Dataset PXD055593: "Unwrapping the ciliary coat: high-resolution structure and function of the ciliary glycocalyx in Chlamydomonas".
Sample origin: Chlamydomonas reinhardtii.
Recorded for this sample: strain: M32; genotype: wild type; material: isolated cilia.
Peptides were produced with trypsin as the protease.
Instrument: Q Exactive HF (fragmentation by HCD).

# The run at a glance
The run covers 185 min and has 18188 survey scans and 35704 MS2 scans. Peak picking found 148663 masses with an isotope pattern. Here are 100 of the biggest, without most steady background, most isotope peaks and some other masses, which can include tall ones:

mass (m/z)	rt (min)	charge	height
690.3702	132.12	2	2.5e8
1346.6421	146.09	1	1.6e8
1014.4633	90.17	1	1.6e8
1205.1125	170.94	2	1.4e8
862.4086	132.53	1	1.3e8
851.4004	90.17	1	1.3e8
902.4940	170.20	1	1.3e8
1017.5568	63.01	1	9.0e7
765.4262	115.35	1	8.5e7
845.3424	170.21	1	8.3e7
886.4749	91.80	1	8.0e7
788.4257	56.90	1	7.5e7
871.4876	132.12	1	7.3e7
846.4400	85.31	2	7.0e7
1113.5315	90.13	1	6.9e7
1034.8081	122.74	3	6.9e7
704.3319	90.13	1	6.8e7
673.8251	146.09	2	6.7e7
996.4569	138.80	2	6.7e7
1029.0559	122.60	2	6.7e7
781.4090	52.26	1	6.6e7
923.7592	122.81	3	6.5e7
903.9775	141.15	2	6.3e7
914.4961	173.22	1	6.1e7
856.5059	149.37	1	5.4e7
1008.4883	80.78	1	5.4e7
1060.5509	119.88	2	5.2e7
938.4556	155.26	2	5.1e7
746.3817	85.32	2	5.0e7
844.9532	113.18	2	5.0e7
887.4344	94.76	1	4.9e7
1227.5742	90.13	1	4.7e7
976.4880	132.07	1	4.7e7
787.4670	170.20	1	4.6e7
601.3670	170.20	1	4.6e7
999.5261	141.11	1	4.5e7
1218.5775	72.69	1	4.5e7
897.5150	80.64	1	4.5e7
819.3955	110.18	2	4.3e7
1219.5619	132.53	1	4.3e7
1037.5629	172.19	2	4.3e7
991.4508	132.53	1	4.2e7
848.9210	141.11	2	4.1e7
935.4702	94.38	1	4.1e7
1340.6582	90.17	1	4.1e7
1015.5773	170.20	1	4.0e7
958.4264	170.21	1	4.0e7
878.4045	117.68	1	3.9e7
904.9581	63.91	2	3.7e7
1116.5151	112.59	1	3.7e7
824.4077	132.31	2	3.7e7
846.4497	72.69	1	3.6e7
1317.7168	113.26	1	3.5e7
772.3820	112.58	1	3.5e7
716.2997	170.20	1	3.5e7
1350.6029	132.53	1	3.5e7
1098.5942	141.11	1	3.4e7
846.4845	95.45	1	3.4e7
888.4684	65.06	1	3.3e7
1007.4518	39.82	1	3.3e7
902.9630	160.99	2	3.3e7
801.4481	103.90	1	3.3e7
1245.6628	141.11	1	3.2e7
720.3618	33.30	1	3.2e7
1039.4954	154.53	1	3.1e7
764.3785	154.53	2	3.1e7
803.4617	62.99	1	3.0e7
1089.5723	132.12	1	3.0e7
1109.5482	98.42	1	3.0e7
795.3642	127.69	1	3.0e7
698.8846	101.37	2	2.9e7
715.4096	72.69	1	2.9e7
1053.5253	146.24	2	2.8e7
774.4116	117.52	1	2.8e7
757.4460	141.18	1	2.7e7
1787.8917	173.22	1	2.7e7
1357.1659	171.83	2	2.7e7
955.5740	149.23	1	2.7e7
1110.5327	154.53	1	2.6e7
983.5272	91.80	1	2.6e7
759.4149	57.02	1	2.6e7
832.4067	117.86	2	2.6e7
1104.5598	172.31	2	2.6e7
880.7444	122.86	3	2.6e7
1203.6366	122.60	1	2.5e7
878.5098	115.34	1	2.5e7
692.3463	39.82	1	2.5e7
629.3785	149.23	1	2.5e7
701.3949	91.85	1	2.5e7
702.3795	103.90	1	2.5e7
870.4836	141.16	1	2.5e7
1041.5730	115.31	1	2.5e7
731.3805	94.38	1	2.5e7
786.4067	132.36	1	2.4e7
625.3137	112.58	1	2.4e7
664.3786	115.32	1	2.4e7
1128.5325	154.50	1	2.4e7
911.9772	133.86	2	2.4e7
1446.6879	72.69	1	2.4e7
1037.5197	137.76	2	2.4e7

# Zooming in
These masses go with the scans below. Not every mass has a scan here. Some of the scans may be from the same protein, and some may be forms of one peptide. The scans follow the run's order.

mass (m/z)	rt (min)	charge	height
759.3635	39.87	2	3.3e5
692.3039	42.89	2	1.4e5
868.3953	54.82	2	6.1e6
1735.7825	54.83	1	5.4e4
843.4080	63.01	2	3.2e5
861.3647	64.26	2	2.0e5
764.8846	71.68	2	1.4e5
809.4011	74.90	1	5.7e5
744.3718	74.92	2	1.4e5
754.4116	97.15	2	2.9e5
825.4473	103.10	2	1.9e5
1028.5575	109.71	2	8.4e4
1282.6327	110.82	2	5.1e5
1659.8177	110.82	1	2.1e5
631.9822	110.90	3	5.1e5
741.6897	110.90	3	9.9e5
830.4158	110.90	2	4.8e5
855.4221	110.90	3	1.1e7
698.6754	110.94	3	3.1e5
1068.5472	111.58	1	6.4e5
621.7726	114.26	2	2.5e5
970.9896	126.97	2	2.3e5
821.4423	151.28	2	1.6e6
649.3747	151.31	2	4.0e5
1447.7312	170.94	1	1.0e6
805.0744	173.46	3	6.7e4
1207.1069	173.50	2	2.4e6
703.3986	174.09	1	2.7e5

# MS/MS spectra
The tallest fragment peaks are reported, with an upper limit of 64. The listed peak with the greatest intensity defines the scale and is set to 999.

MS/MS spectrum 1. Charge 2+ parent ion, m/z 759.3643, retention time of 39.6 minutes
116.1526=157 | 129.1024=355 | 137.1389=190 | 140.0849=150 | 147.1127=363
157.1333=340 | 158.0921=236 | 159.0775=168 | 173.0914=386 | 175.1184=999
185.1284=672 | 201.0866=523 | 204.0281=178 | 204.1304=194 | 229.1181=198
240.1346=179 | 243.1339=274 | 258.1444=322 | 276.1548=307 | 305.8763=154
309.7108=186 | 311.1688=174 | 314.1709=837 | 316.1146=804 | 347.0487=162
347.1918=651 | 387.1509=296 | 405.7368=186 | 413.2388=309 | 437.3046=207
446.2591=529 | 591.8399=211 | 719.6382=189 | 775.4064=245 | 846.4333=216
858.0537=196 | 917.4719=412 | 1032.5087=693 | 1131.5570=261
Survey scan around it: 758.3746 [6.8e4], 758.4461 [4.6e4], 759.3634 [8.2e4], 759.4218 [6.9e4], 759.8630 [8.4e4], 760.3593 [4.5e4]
Leading candidate: AEDAVDAAAASNEKR
Reliability: 0.99
From: Fungal lipase-type domain-containing protein (CHLRE_09g390615v5, A0A2K3DE56)
What each peak is:
175.1184: y1
775.4064: y7
846.4333: y8
917.4719: y9
1032.5087: y10
1131.5570: y11
201.0866: b2
316.1146: b3
387.1509: b4
158.0921: y1-NH3
173.0914: a2

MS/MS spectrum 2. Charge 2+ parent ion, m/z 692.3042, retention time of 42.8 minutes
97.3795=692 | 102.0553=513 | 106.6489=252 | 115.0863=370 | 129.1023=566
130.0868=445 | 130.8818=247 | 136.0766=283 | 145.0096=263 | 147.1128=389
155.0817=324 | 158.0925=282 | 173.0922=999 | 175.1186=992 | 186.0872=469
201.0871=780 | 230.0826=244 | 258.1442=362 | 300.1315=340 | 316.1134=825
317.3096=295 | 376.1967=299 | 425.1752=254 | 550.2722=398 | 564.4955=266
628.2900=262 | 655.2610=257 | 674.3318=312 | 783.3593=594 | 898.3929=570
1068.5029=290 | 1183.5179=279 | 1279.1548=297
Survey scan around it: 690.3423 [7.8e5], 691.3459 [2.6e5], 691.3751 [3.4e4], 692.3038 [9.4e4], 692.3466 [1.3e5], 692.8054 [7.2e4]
Leading candidate: AEDAVDAAAASNEK plus a sodium ion in place of a proton (+21.982 Da), site not determined
Reliability: 0.40
From: Fungal lipase-type domain-containing protein (CHLRE_09g390615v5, A0A2K3DE56), if the peptide is right
What each peak is:
147.1128: y1
783.3593: y8
898.3929: y9
1068.5029: y11
1183.5179: y12
201.0871: b2
316.1134: b3
129.1023: y1-H2O
130.0868: y1-NH3
173.0922: a2
102.0553: imm(E)

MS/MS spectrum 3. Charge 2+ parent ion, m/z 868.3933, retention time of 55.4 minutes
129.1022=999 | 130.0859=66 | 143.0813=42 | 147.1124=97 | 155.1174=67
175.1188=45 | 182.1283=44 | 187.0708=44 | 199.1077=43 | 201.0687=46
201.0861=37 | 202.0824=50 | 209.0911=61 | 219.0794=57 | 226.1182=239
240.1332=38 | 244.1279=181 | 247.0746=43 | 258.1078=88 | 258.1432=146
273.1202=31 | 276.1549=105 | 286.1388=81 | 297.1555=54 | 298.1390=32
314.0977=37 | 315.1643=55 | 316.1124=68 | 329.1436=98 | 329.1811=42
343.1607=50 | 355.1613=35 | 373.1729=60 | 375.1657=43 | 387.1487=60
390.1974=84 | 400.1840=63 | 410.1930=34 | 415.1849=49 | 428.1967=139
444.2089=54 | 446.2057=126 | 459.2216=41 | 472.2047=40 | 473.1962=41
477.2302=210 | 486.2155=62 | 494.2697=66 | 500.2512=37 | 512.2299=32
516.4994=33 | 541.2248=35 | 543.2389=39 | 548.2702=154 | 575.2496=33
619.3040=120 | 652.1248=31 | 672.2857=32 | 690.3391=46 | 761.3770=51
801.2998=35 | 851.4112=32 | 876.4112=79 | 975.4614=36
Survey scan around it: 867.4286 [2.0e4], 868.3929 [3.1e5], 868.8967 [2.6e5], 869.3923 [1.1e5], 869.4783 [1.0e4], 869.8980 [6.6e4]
Leading candidate: MDKAEDAVDAAAASNEK
Reliability: 0.99
From: Fungal lipase-type domain-containing protein (CHLRE_09g390615v5, A0A2K3DE56)
What each peak is:
147.1124: y1
276.1549: y2
390.1974: y3
477.2302: y4
548.2702: y5
619.3040: y6
690.3391: y7
761.3770: y8
876.4112: y9
975.4614: y10
247.0746: b2
375.1657: b3
446.2057: b4
575.2496: b5
129.1022: y1-H2O
130.0859: y1-NH3
258.1432: y2-H2O
373.1729: y3-NH3
459.2216: y4-H2O
428.1967: b4-H2O
219.0794: a2
258.1078: internal-DAA
273.1202: internal-ASN
286.1388: internal-DAV
315.1643: internal-DKA
316.1124: internal-AED
329.1436: internal-DAAA
329.1811: internal-KAE
387.1487: internal-AEDA
415.1849: internal-EDAV
444.2089: internal-DKAE

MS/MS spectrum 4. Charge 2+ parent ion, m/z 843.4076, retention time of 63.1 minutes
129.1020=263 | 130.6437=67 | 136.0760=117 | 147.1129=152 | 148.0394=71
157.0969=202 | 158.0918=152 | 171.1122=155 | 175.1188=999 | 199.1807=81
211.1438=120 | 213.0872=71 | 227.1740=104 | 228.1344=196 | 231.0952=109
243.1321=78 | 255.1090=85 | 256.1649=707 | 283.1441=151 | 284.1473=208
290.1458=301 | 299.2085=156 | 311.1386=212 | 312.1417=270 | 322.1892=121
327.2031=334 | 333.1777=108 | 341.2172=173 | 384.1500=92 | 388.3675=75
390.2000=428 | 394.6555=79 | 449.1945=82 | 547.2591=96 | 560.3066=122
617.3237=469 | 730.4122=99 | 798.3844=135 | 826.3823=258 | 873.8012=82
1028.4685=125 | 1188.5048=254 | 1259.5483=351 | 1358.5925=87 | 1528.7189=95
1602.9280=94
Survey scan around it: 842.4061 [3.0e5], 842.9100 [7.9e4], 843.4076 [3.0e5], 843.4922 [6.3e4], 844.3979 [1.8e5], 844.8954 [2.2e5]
Leading candidate: GVVAVAC(cam)TEAQSHAER picked at isotope +1
Reliability: 0.99
From: Uncharacterized protein (CHLRE_16g674515v5, A8J3B6)
What each peak is:
175.1188: y1
798.3844: y7
1028.4685: y9
1188.5048: y10
1259.5483: y11
1528.7189: y14
157.0969: b2
256.1649: b3
327.2031: b4
158.0918: y1-NH3
129.1020: a2
299.2085: a4
171.1122: internal-VA
213.0872: internal-TE-H2O
231.0952: internal-TE
341.2172: internal-VAVA

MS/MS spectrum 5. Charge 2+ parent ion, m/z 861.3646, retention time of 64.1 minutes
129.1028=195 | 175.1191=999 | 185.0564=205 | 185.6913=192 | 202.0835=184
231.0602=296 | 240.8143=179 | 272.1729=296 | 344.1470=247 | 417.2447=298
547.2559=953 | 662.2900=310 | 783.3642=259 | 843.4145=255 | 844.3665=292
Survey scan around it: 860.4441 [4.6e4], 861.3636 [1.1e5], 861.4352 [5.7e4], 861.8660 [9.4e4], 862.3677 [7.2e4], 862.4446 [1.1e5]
Leading candidate: DDLSSLNDEADGGGGGSR
Reliability: 0.90
From: Uncharacterized protein (CHLRE_16g674515v5, A8J3B6)
What each peak is:
175.1191: y1
547.2559: y7
662.2900: y8
231.0602: b2
344.1470: b3
844.3665: y10-H2O
202.0835: internal-GGS

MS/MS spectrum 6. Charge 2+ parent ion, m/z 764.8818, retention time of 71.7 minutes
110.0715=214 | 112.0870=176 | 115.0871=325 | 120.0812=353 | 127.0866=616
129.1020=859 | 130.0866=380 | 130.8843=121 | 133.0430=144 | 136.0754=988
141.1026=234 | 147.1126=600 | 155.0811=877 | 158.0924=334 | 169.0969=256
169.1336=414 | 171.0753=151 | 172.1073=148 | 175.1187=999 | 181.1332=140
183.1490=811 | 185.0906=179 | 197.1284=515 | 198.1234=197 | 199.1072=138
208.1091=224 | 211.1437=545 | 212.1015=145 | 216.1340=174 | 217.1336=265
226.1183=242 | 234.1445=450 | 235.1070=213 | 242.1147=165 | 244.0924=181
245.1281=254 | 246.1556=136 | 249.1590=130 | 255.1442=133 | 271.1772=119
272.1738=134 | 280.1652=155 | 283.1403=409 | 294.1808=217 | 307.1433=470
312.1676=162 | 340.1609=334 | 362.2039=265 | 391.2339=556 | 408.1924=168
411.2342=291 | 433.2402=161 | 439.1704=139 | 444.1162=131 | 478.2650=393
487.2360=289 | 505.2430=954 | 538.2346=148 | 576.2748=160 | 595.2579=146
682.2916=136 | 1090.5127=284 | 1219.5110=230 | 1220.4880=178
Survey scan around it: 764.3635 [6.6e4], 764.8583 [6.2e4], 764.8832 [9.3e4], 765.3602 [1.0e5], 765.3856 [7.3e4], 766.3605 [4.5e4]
Leading candidate: GPAGGVGGGGGGGGGVSPFK
Reliability: 0.90
From: Uncharacterized protein (CHLRE_12g489250v5, A0A2K3D268)
What each peak is:
147.1126: y1
294.1808: y2
391.2339: y3
478.2650: y4
155.0811: b2
226.1183: b3
283.1403: b4
340.1609: b5
129.1020: y1-H2O
130.0866: y1-NH3
208.1091: b3-H2O
127.0866: a2
198.1234: a3
255.1442: a4
312.1676: a5
120.0812: imm(F)

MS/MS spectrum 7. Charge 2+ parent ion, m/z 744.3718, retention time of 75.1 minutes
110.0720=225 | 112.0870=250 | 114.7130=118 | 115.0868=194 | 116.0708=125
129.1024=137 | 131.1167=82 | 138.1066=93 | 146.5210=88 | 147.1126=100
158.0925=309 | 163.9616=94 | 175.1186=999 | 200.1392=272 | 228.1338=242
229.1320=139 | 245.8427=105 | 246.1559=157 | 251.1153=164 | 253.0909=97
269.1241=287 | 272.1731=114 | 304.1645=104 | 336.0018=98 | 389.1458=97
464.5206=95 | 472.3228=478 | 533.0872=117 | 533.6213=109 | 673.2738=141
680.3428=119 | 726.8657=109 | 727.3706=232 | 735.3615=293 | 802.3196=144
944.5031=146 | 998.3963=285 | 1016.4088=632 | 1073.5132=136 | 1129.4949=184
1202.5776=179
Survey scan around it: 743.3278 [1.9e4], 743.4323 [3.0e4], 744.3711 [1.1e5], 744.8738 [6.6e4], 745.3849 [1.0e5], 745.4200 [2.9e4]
Leading candidate: EREEEEVDLIAR
Reliability: 0.99
From: Uncharacterized protein (CHLRE_13g567500v5, A0A2K3CZI3)
What each peak is:
175.1186: y1
246.1559: y2
472.3228: y4
944.5031: y8
1202.5776: y10
673.2738: b5
802.3196: b6
1016.4088: b8
1129.4949: b9
158.0925: y1-NH3
229.1320: y2-NH3
269.1241: b2-NH3
998.3963: b8-H2O
735.3615: p-H2O^2
112.0870: imm(R-NH3)

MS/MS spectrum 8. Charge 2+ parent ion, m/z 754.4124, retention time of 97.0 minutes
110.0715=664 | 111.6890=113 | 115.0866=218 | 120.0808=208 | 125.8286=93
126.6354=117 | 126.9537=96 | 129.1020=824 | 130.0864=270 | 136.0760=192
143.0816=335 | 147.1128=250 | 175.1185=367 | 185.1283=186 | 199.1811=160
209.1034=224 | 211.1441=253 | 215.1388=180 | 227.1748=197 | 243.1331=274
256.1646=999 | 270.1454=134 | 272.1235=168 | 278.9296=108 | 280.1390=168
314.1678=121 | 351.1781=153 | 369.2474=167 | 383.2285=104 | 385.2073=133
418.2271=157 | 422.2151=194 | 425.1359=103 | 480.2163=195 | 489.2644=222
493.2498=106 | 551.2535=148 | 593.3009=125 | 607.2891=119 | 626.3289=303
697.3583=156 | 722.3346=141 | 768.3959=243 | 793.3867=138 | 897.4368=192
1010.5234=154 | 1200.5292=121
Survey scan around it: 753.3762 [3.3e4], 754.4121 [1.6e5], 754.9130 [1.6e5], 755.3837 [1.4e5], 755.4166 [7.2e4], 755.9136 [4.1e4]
Leading candidate: AALLELEAAHAAAEK
Reliability: 0.99
From: Uncharacterized protein (CHLRE_16g674515v5, A8J3B6)
What each peak is:
147.1128: y1
418.2271: y4
489.2644: y5
626.3289: y6
697.3583: y7
768.3959: y8
897.4368: y9
1010.5234: y10
143.0816: b2
256.1646: b3
369.2474: b4
129.1020: y1-H2O
130.0864: y1-NH3
115.0866: a2
185.1283: internal-AL
199.1811: internal-LL-CO
209.1034: internal-AH
215.1388: internal-LE-CO
227.1748: internal-LL
243.1331: internal-LE
272.1235: internal-EAA
280.1390: internal-AAH
314.1678: internal-LEA
351.1781: internal-AAHA
385.2073: internal-LEAA
110.0715: imm(H)

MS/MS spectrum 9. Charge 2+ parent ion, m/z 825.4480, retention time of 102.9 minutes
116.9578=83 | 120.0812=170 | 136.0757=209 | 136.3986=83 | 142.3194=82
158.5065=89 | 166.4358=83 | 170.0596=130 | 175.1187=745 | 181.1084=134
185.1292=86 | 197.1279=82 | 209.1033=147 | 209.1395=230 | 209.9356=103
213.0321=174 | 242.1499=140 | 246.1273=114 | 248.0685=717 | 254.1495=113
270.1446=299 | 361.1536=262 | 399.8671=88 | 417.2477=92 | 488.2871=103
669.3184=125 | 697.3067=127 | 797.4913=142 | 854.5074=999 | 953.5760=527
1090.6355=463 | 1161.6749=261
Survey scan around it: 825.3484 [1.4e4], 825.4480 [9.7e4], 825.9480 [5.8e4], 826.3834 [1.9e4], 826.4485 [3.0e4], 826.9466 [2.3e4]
Leading candidate: SC(cam)LQAHVGPVIALER
Reliability: 0.99
From: Uncharacterized protein (CHLRE_16g674515v5, A8J3B6)
What each peak is:
175.1187: y1
417.2477: y3
488.2871: y4
797.4913: y7
854.5074: y8
953.5760: y9
1090.6355: y10
1161.6749: y11
248.0685: b2
361.1536: b3
697.3067: b6
181.1084: internal-AH-CO
185.1292: internal-IA
197.1279: internal-PV
209.1033: internal-AH
242.1499: internal-LQ
254.1495: internal-VGP

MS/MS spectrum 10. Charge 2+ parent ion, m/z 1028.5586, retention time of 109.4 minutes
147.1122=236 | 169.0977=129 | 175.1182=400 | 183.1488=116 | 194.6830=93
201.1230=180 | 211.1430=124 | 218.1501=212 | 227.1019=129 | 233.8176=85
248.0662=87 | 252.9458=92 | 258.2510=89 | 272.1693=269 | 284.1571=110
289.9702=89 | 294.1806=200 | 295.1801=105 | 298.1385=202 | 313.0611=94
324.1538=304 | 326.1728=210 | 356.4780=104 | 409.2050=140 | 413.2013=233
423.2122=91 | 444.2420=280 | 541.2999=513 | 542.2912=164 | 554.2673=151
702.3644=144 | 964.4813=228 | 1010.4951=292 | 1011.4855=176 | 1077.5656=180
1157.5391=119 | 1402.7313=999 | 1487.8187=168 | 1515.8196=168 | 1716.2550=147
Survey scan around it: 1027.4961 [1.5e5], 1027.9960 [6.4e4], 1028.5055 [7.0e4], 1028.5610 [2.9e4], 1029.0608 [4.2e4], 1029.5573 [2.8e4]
Leading candidate: PPRPAVTQTEPLDLPPEAK
Reliability: 0.90
From: Uncharacterized protein (CHLRE_16g674515v5, A8J3B6)
What each peak is:
147.1122: y1
218.1501: y2
444.2420: y4
541.2999: y5
1077.5656: b10
1402.7313: b13
1515.8196: b14
201.1230: y2-NH3
1487.8187: a14
298.1385: internal-PEA
324.1538: internal-PPE
326.1728: internal-PLD

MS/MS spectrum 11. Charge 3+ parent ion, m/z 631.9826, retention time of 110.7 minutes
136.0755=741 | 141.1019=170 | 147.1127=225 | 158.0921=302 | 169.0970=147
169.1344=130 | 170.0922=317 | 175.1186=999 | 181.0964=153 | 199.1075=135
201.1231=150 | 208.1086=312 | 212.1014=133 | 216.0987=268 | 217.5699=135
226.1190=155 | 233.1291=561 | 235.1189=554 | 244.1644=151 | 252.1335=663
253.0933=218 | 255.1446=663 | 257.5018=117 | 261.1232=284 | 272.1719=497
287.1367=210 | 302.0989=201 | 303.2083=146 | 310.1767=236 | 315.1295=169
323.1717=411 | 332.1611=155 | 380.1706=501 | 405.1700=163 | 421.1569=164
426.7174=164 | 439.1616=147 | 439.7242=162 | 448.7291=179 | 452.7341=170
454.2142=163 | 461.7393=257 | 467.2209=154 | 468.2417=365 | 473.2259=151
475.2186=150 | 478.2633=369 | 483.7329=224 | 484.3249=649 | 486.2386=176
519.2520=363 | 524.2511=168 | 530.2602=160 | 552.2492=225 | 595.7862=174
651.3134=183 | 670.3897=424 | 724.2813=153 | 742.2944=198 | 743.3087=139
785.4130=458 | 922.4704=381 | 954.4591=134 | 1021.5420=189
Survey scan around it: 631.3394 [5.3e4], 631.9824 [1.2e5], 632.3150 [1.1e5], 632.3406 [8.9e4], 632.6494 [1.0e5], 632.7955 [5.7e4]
Leading candidate: HPYC(cam)TTIVHDADLVPR
Reliability: 0.99
From: Fungal lipase-type domain-containing protein (CHLRE_09g390615v5, A0A2K3DE56)
What each peak is:
175.1186: y1
272.1719: y2
484.3249: y4
670.3897: y6
785.4130: y7
922.4704: y8
461.7393: y8^2
1021.5420: y9
235.1189: b2
158.0921: y1-NH3
255.1446: y2-NH3
452.7341: y8-H2O^2
380.1706: b3-H2O
742.2944: b6-H2O
954.4591: b8-H2O
233.1291: internal-PY-CO
253.0933: internal-HD
261.1232: internal-PY
302.0989: internal-DAD
421.1569: internal-PYC(cam)
136.0755: imm(Y)

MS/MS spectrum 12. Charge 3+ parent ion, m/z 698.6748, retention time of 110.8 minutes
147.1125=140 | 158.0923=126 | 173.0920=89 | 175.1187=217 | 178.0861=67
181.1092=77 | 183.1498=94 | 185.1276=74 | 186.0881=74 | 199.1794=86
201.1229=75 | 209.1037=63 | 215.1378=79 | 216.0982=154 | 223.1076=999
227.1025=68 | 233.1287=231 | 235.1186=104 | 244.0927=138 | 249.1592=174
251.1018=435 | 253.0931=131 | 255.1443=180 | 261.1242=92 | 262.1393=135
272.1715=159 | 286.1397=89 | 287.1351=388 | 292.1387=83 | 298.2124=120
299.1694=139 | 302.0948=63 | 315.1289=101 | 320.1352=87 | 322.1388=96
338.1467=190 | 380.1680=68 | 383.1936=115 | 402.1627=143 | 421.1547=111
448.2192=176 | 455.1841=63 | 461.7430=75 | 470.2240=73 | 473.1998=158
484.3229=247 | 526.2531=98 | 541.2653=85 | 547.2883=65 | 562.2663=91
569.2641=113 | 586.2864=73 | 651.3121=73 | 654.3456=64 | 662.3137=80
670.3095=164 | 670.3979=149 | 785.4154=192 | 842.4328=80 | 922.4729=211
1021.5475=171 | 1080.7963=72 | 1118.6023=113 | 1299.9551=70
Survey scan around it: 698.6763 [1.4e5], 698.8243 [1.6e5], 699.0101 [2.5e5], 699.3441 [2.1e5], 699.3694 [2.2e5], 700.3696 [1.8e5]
Relative to scan 11, this peptide measures about 200.08 Da heavier. Shared peaks include that scan's y1, y2, y4, y6, y7, y8, y8^2 and y9.
Leading candidate: EAHPYC(cam)TTIVHDADLVPR
Reliability: 0.90
From: Fungal lipase-type domain-containing protein (CHLRE_09g390615v5, A0A2K3DE56)
What each peak is:
175.1187: y1
272.1715: y2
484.3229: y4
670.3979: y6
785.4154: y7
922.4729: y8
461.7430: y8^2
1021.5475: y9
338.1467: b3
158.0923: y1-NH3
255.1443: y2-NH3
320.1352: b3-H2O
173.0920: a2
421.1547: internal-PYC(cam)

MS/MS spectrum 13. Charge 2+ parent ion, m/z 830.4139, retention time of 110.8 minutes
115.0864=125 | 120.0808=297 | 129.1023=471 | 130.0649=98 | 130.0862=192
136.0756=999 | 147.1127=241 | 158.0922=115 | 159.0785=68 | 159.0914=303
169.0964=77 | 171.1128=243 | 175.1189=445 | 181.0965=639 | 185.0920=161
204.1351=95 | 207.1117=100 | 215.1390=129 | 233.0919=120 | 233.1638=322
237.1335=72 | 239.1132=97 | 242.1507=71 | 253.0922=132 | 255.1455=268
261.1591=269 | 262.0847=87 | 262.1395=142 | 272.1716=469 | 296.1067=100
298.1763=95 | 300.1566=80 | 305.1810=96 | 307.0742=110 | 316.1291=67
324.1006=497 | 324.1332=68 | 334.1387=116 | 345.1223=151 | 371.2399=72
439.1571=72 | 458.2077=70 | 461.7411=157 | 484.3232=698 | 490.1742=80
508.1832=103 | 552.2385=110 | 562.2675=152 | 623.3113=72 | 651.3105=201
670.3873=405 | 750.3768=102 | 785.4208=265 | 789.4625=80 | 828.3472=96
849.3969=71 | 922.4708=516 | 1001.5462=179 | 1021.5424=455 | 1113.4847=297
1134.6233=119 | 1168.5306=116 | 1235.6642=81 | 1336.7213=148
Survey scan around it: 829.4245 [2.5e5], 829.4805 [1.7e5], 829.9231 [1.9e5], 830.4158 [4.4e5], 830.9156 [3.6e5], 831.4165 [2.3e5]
Relative to scan 11, the neutral mass is about 234.11 Da lighter. The two peak together, so the shorter may have broken off the longer in the ion source. The peaks in common include scan 11's y1, y2, y4, y6, y7, y8, y8^2 and y9.
Leading candidate: YC(cam)TTIVHDADLVPR
Reliability: 0.99
From: Fungal lipase-type domain-containing protein (CHLRE_09g390615v5, A0A2K3DE56)
What each peak is:
175.1189: y1
272.1716: y2
371.2399: y3
484.3232: y4
670.3873: y6
785.4208: y7
922.4708: y8
461.7411: y8^2
1021.5424: y9
1134.6233: y10
1235.6642: y11
1336.7213: y12
324.1006: b2
158.0922: y1-NH3
255.1455: y2-NH3
508.1832: b4-H2O
296.1067: a2
215.1390: internal-TI
237.1335: internal-VH
253.0922: internal-HD
262.0847: internal-C(cam)T
300.1566: internal-ADL
439.1571: internal-HDAD
136.0756: imm(Y)

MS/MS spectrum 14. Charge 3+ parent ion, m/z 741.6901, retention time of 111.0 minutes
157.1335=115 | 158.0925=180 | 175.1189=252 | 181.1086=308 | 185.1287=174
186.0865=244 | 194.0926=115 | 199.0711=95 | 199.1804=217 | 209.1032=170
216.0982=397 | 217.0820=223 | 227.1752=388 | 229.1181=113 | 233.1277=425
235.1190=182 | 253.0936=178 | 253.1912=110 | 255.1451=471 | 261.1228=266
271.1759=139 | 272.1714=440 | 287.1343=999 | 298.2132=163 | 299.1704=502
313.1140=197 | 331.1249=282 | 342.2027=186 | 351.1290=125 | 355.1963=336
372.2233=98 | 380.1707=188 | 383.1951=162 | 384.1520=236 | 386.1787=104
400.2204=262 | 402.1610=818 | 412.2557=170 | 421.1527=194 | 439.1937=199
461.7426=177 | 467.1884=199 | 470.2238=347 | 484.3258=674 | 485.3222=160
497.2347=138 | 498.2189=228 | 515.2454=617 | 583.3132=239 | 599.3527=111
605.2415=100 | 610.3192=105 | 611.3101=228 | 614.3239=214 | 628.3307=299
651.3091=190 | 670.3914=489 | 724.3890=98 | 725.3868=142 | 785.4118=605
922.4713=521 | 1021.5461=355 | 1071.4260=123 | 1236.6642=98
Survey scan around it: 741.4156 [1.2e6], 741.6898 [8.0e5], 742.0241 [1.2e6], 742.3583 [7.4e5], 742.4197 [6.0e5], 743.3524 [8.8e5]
Relative to scan 12, the neutral mass is about 129.05 Da heavier. Shared peaks include scan 12's y1, y2, y4, y6, y7, y8, y8^2 and y9. Shifted by that mass: that scan's b3 to 467.1884 (b4 here).
Leading candidate: EEAHPYC(cam)TTIVHDADLVPR
Reliability: 0.99
From: Fungal lipase-type domain-containing protein (CHLRE_09g390615v5, A0A2K3DE56)
What each peak is:
175.1189: y1
272.1714: y2
484.3258: y4
599.3527: y5
670.3914: y6
785.4118: y7
922.4713: y8
461.7426: y8^2
1021.5461: y9
467.1884: b4
158.0925: y1-NH3
255.1451: y2-NH3
1071.4260: b9-H2O
439.1937: a4
421.1527: internal-PYC(cam)

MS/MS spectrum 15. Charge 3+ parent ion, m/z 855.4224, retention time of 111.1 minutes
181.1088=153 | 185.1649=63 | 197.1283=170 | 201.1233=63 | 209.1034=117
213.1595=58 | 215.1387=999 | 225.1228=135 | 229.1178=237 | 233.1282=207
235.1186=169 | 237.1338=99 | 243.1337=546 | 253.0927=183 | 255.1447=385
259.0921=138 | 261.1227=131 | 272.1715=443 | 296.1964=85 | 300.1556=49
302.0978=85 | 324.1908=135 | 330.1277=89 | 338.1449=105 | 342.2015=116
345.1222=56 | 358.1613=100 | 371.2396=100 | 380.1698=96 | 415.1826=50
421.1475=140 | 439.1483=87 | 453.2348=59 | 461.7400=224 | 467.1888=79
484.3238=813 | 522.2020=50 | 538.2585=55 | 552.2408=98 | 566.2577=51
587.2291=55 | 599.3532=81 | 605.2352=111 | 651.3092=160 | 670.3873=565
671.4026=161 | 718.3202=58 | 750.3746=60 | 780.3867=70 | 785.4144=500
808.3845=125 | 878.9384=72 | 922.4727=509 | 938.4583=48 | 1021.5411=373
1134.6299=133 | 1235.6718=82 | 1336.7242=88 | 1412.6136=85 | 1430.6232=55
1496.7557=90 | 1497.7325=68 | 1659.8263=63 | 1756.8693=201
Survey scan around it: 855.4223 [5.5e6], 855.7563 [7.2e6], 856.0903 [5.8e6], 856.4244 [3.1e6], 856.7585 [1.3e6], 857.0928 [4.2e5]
Compared with scan 14, this peptide measures about 341.20 Da heavier. The two peak together, so the shorter may have broken off the longer in the ion source. Shared peaks include scan 14's y2, y4, y5, y6, y7, y8, y8^2 and y9. Moved by the same mass: scan 14's b4 to 808.3845 (b7 here).
Leading candidate: ELVEEAHPYC(cam)TTIVHDADLVPR
Reliability: 0.99
From: Fungal lipase-type domain-containing protein (CHLRE_09g390615v5, A0A2K3DE56)
What each peak is:
272.1715: y2
371.2396: y3
484.3238: y4
599.3532: y5
670.3873: y6
785.4144: y7
922.4727: y8
461.7400: y8^2
1021.5411: y9
1134.6299: y10
1235.6718: y11
1336.7242: y12
1496.7557: y13
1659.8263: y14
1756.8693: y15
878.9384: y15^2
243.1337: b2
342.2015: b3
808.3845: b7
1430.6232: b12
255.1447: y2-NH3
938.4583: y16-H2O^2
225.1228: b2-H2O
324.1908: b3-H2O
453.2348: b4-H2O
1412.6136: b12-H2O
215.1387: a2
780.3867: a7
181.1088: internal-AH-CO
185.1649: internal-LV-CO
197.1283: internal-VP
201.1233: internal-VE-CO
209.1034: internal-AH
213.1595: internal-LV
229.1178: internal-VE
233.1282: internal-PY-CO
235.1186: internal-HP
237.1338: internal-VH
253.0927: internal-HD
259.0921: internal-EE
261.1227: internal-PY
300.1556: internal-ADL
302.0978: internal-DAD
330.1277: internal-EEA
338.1449: internal-EAH
358.1613: internal-VEE
415.1826: internal-DADL
467.1888: internal-EEAH
522.2020: internal-PYC(cam)T

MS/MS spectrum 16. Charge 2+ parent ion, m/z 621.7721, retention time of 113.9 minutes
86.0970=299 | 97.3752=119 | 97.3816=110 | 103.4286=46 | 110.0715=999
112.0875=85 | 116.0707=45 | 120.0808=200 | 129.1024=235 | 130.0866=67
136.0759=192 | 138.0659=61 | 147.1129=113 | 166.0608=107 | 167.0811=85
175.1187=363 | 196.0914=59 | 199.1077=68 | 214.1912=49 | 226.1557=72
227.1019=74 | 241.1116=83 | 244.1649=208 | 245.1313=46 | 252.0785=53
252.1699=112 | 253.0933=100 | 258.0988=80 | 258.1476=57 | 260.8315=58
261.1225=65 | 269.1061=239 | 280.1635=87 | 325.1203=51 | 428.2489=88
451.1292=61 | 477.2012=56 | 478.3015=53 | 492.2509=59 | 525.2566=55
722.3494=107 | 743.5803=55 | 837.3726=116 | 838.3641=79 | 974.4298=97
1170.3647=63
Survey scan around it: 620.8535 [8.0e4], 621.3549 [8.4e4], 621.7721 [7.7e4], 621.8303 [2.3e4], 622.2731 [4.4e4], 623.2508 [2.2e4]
Leading candidate: MHHDEEFAAR
Reliability: 0.70
From: Fungal lipase-type domain-containing protein (CHLRE_09g390615v5, A0A2K3DE56), if the peptide is right
What each peak is:
175.1187: y1
722.3494: y6
837.3726: y7
974.4298: y8
269.1061: b2
241.1116: a2
477.2012: internal-EEFA
110.0715: imm(H)
112.0875: imm(R-NH3)
120.0808: imm(F)

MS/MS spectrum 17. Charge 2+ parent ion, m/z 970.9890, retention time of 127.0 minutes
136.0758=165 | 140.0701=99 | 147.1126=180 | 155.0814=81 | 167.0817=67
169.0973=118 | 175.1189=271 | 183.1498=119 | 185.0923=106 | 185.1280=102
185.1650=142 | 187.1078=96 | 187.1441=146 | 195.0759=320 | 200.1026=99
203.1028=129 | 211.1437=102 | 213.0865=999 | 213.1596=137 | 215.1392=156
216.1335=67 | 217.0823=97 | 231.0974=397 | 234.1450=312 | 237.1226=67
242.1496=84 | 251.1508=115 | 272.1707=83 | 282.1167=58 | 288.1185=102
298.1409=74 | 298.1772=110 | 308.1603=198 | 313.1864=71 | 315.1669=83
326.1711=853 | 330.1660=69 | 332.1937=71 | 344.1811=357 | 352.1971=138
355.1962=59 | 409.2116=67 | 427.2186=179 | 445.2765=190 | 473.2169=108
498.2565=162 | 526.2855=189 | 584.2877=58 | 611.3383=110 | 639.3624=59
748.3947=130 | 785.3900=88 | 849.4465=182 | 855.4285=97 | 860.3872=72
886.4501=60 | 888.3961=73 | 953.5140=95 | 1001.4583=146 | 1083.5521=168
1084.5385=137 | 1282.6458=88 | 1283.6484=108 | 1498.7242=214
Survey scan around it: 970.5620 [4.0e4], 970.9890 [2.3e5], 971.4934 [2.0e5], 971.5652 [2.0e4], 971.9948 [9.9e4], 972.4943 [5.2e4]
Leading candidate: ETLVSEAQSFTHLTYSK
Reliability: 0.99
From: Uncharacterized protein (CHLRE_16g674515v5, A8J3B6)
What each peak is:
147.1126: y1
234.1450: y2
498.2565: y4
611.3383: y5
748.3947: y6
849.4465: y7
1083.5521: y9
1282.6458: y11
1498.7242: y13
231.0974: b2
344.1811: b3
216.1335: y2-H2O
213.0865: b2-H2O
326.1711: b3-H2O
203.1028: a2
169.0973: internal-VS-H2O
185.1650: internal-LV-CO
187.1078: internal-VS
187.1441: internal-TL-CO
200.1026: internal-AQ
213.1596: internal-LV
215.1392: internal-TL
217.0823: internal-SE
251.1508: internal-HL
288.1185: internal-SEA
352.1971: internal-THL
473.2169: internal-SFTH
136.0758: imm(Y)
1283.6484: y11 iso1

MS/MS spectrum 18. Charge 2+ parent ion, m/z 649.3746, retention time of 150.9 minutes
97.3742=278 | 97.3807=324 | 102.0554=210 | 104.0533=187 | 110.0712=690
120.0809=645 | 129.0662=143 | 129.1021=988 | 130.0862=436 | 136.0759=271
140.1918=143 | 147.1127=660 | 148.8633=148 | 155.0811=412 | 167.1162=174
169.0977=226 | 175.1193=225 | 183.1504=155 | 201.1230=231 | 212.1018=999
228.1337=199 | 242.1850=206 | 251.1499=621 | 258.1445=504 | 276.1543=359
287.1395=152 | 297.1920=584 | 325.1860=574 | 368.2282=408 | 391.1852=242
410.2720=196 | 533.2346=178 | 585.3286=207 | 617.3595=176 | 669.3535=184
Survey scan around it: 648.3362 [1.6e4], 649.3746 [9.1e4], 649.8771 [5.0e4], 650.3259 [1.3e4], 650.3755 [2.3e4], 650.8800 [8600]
Leading candidate: PGGLLKDLLDEK
Reliability: 0.99
From: Fungal lipase-type domain-containing protein (CHLRE_09g390615v5, A0A2K3DE56)
What each peak is:
147.1127: y1
276.1543: y2
391.1852: y3
155.0811: b2
212.1018: b3
325.1860: b4
129.1021: y1-H2O
130.0862: y1-NH3
258.1445: y2-H2O
297.1920: a4
228.1337: internal-GGL
102.0554: imm(E)

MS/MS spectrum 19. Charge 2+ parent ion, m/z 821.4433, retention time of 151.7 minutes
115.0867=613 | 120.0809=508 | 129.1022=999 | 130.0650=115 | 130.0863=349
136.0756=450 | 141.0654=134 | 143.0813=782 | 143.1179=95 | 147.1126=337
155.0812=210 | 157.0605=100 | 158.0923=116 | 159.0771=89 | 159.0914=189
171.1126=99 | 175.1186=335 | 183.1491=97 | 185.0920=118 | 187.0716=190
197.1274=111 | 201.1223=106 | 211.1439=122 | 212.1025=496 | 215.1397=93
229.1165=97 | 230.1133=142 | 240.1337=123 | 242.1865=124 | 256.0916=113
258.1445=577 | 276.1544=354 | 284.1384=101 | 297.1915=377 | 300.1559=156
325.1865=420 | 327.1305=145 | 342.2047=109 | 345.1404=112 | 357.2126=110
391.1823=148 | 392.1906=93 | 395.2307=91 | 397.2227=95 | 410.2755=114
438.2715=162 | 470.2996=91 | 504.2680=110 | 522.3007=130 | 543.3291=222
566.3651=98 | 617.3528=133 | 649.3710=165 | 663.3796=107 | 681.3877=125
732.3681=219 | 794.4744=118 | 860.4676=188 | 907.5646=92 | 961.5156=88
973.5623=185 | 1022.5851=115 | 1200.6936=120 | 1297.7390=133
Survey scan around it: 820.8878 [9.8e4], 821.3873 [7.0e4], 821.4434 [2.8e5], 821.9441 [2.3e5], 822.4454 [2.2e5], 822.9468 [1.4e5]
Relative to scan 18, this peptide measures about 344.14 Da heavier. Shared peaks include that scan's y1, y2 and y3.
Leading candidate: AASDPGGLLKDLLDEK
Reliability: 0.99
From: Fungal lipase-type domain-containing protein (CHLRE_09g390615v5, A0A2K3DE56)
What each peak is:
147.1126: y1
276.1544: y2
391.1823: y3
504.2680: y4
617.3528: y5
732.3681: y6
860.4676: y7
973.5623: y8
1200.6936: y11
1297.7390: y12
649.3710: y12^2
143.0813: b2
230.1133: b3
345.1404: b4
129.1022: y1-H2O
130.0863: y1-NH3
258.1445: y2-H2O
212.1025: b3-H2O
327.1305: b4-H2O
115.0867: a2
141.0654: internal-AS-H2O
143.1179: internal-GL-CO
155.0812: internal-PG
159.0771: internal-AS
171.1126: internal-GL
201.1223: internal-DL-CO
229.1165: internal-DL
242.1865: internal-LK
325.1865: internal-PGGL
342.2047: internal-DLL
357.2126: internal-LKD
438.2715: internal-PGGLL
470.2996: internal-LLKD
566.3651: internal-PGGLLK

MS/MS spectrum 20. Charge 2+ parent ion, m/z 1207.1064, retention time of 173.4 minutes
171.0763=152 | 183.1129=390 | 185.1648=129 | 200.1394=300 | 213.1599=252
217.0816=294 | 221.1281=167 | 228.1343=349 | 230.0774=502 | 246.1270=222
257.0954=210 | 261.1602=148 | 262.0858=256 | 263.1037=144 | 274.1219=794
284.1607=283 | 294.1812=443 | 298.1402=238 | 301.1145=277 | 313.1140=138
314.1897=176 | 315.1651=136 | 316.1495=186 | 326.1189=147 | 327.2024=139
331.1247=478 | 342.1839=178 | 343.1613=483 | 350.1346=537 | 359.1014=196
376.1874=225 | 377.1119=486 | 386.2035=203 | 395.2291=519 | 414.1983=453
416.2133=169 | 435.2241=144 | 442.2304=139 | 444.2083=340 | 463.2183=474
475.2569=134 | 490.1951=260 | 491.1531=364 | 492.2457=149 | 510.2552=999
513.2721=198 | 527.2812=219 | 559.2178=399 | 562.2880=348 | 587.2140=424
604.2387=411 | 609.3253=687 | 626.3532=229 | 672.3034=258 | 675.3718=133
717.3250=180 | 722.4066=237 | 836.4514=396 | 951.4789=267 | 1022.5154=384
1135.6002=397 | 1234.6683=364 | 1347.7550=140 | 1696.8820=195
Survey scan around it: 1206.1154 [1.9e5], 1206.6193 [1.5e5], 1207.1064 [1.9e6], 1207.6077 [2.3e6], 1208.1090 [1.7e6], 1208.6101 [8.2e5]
Leading candidate: LC(cam)TDNISDFIVLADNLVDTFK
Reliability: 0.99
From: Fungal lipase-type domain-containing protein (CHLRE_09g390615v5, A0A2K3DE56)
What each peak is:
294.1812: y2
395.2291: y3
510.2552: y4
609.3253: y5
722.4066: y6
836.4514: y7
951.4789: y8
1022.5154: y9
1135.6002: y10
1234.6683: y11
1347.7550: y12
1696.8820: y15
274.1219: b2
490.1951: b4
604.2387: b5
717.3250: b6
492.2457: y4-H2O
587.2140: b5-NH3
246.1270: a2
298.1402: internal-ISD-H2O
301.1145: internal-ADN
313.1140: internal-TDN-H2O
315.1651: internal-NIS
316.1495: internal-ISD
327.2024: internal-NLV
331.1247: internal-TDN
343.1613: internal-DNI
350.1346: internal-SDF
359.1014: internal-C(cam)TD-H2O
376.1874: internal-DFI
377.1119: internal-C(cam)TD
414.1983: internal-LADN
442.2304: internal-DNLV
444.2083: internal-TDNI
463.2183: internal-ISDF
475.2569: internal-DFIV
491.1531: internal-C(cam)TDN

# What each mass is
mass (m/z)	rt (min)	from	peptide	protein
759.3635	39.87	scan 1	AEDAVDAAAASNEKR	Fungal lipase-type domain-containing protein (A0A2K3DE56)
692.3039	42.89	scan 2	AEDAVDAAAASNEK + a sodium ion in place of a proton (+21.982 Da) (site open) (only a guess)	Fungal lipase-type domain-containing protein (A0A2K3DE56), if the peptide is right
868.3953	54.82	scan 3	MDKAEDAVDAAAASNEK	Fungal lipase-type domain-containing protein (A0A2K3DE56)
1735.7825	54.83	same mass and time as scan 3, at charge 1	MDKAEDAVDAAAASNEK	Fungal lipase-type domain-containing protein (A0A2K3DE56)
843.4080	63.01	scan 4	GVVAVAC(cam)TEAQSHAER picked at isotope +1	Uncharacterized protein (A8J3B6)
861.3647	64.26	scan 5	DDLSSLNDEADGGGGGSR	Uncharacterized protein (A8J3B6)
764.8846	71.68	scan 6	GPAGGVGGGGGGGGGVSPFK	Uncharacterized protein (A0A2K3D268)
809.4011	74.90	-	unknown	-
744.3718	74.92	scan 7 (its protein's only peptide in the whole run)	EREEEEVDLIAR	Uncharacterized protein (A0A2K3CZI3) (rests on one peptide)
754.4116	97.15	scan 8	AALLELEAAHAAAEK	Uncharacterized protein (A8J3B6)
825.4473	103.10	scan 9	SC(cam)LQAHVGPVIALER	Uncharacterized protein (A8J3B6)
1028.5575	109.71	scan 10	PPRPAVTQTEPLDLPPEAK	Uncharacterized protein (A8J3B6)
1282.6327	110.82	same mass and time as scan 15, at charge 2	ELVEEAHPYC(cam)TTIVHDADLVPR	Fungal lipase-type domain-containing protein (A0A2K3DE56)
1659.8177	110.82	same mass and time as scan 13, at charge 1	YC(cam)TTIVHDADLVPR	Fungal lipase-type domain-containing protein (A0A2K3DE56)
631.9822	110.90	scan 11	HPYC(cam)TTIVHDADLVPR	Fungal lipase-type domain-containing protein (A0A2K3DE56)
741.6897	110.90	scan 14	EEAHPYC(cam)TTIVHDADLVPR	Fungal lipase-type domain-containing protein (A0A2K3DE56)
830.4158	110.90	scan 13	YC(cam)TTIVHDADLVPR	Fungal lipase-type domain-containing protein (A0A2K3DE56)
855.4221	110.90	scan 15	ELVEEAHPYC(cam)TTIVHDADLVPR	Fungal lipase-type domain-containing protein (A0A2K3DE56)
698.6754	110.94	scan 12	EAHPYC(cam)TTIVHDADLVPR	Fungal lipase-type domain-containing protein (A0A2K3DE56)
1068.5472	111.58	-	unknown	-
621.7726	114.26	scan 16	MHHDEEFAAR (uncertain)	Fungal lipase-type domain-containing protein (A0A2K3DE56), if the peptide is right
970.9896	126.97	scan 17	ETLVSEAQSFTHLTYSK	Uncharacterized protein (A8J3B6)
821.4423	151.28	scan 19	AASDPGGLLKDLLDEK	Fungal lipase-type domain-containing protein (A0A2K3DE56)
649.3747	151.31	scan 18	PGGLLKDLLDEK	Fungal lipase-type domain-containing protein (A0A2K3DE56)
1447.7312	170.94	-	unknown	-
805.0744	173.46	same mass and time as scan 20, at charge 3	LC(cam)TDNISDFIVLADNLVDTFK	Fungal lipase-type domain-containing protein (A0A2K3DE56)
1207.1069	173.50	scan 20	LC(cam)TDNISDFIVLADNLVDTFK	Fungal lipase-type domain-containing protein (A0A2K3DE56)
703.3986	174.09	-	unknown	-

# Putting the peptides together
- Scans 1, 3, 11, 12, 13, 14, 15, 18, 19 and 20: 10 peptides of Fungal lipase-type domain-containing protein (CHLRE_09g390615v5, A0A2K3DE56). These scans cover residues 314-356 and 386-419 of its 483 residues. Scans 2 and 16 may belong here too.
- Scans 4, 5, 8, 9, 10 and 17: 6 peptides of Uncharacterized protein (CHLRE_16g674515v5, A8J3B6). These scans cover residues 249-263, 369-387, 427-444, 446-462, 477-492 and 764-778 of its 1024 residues.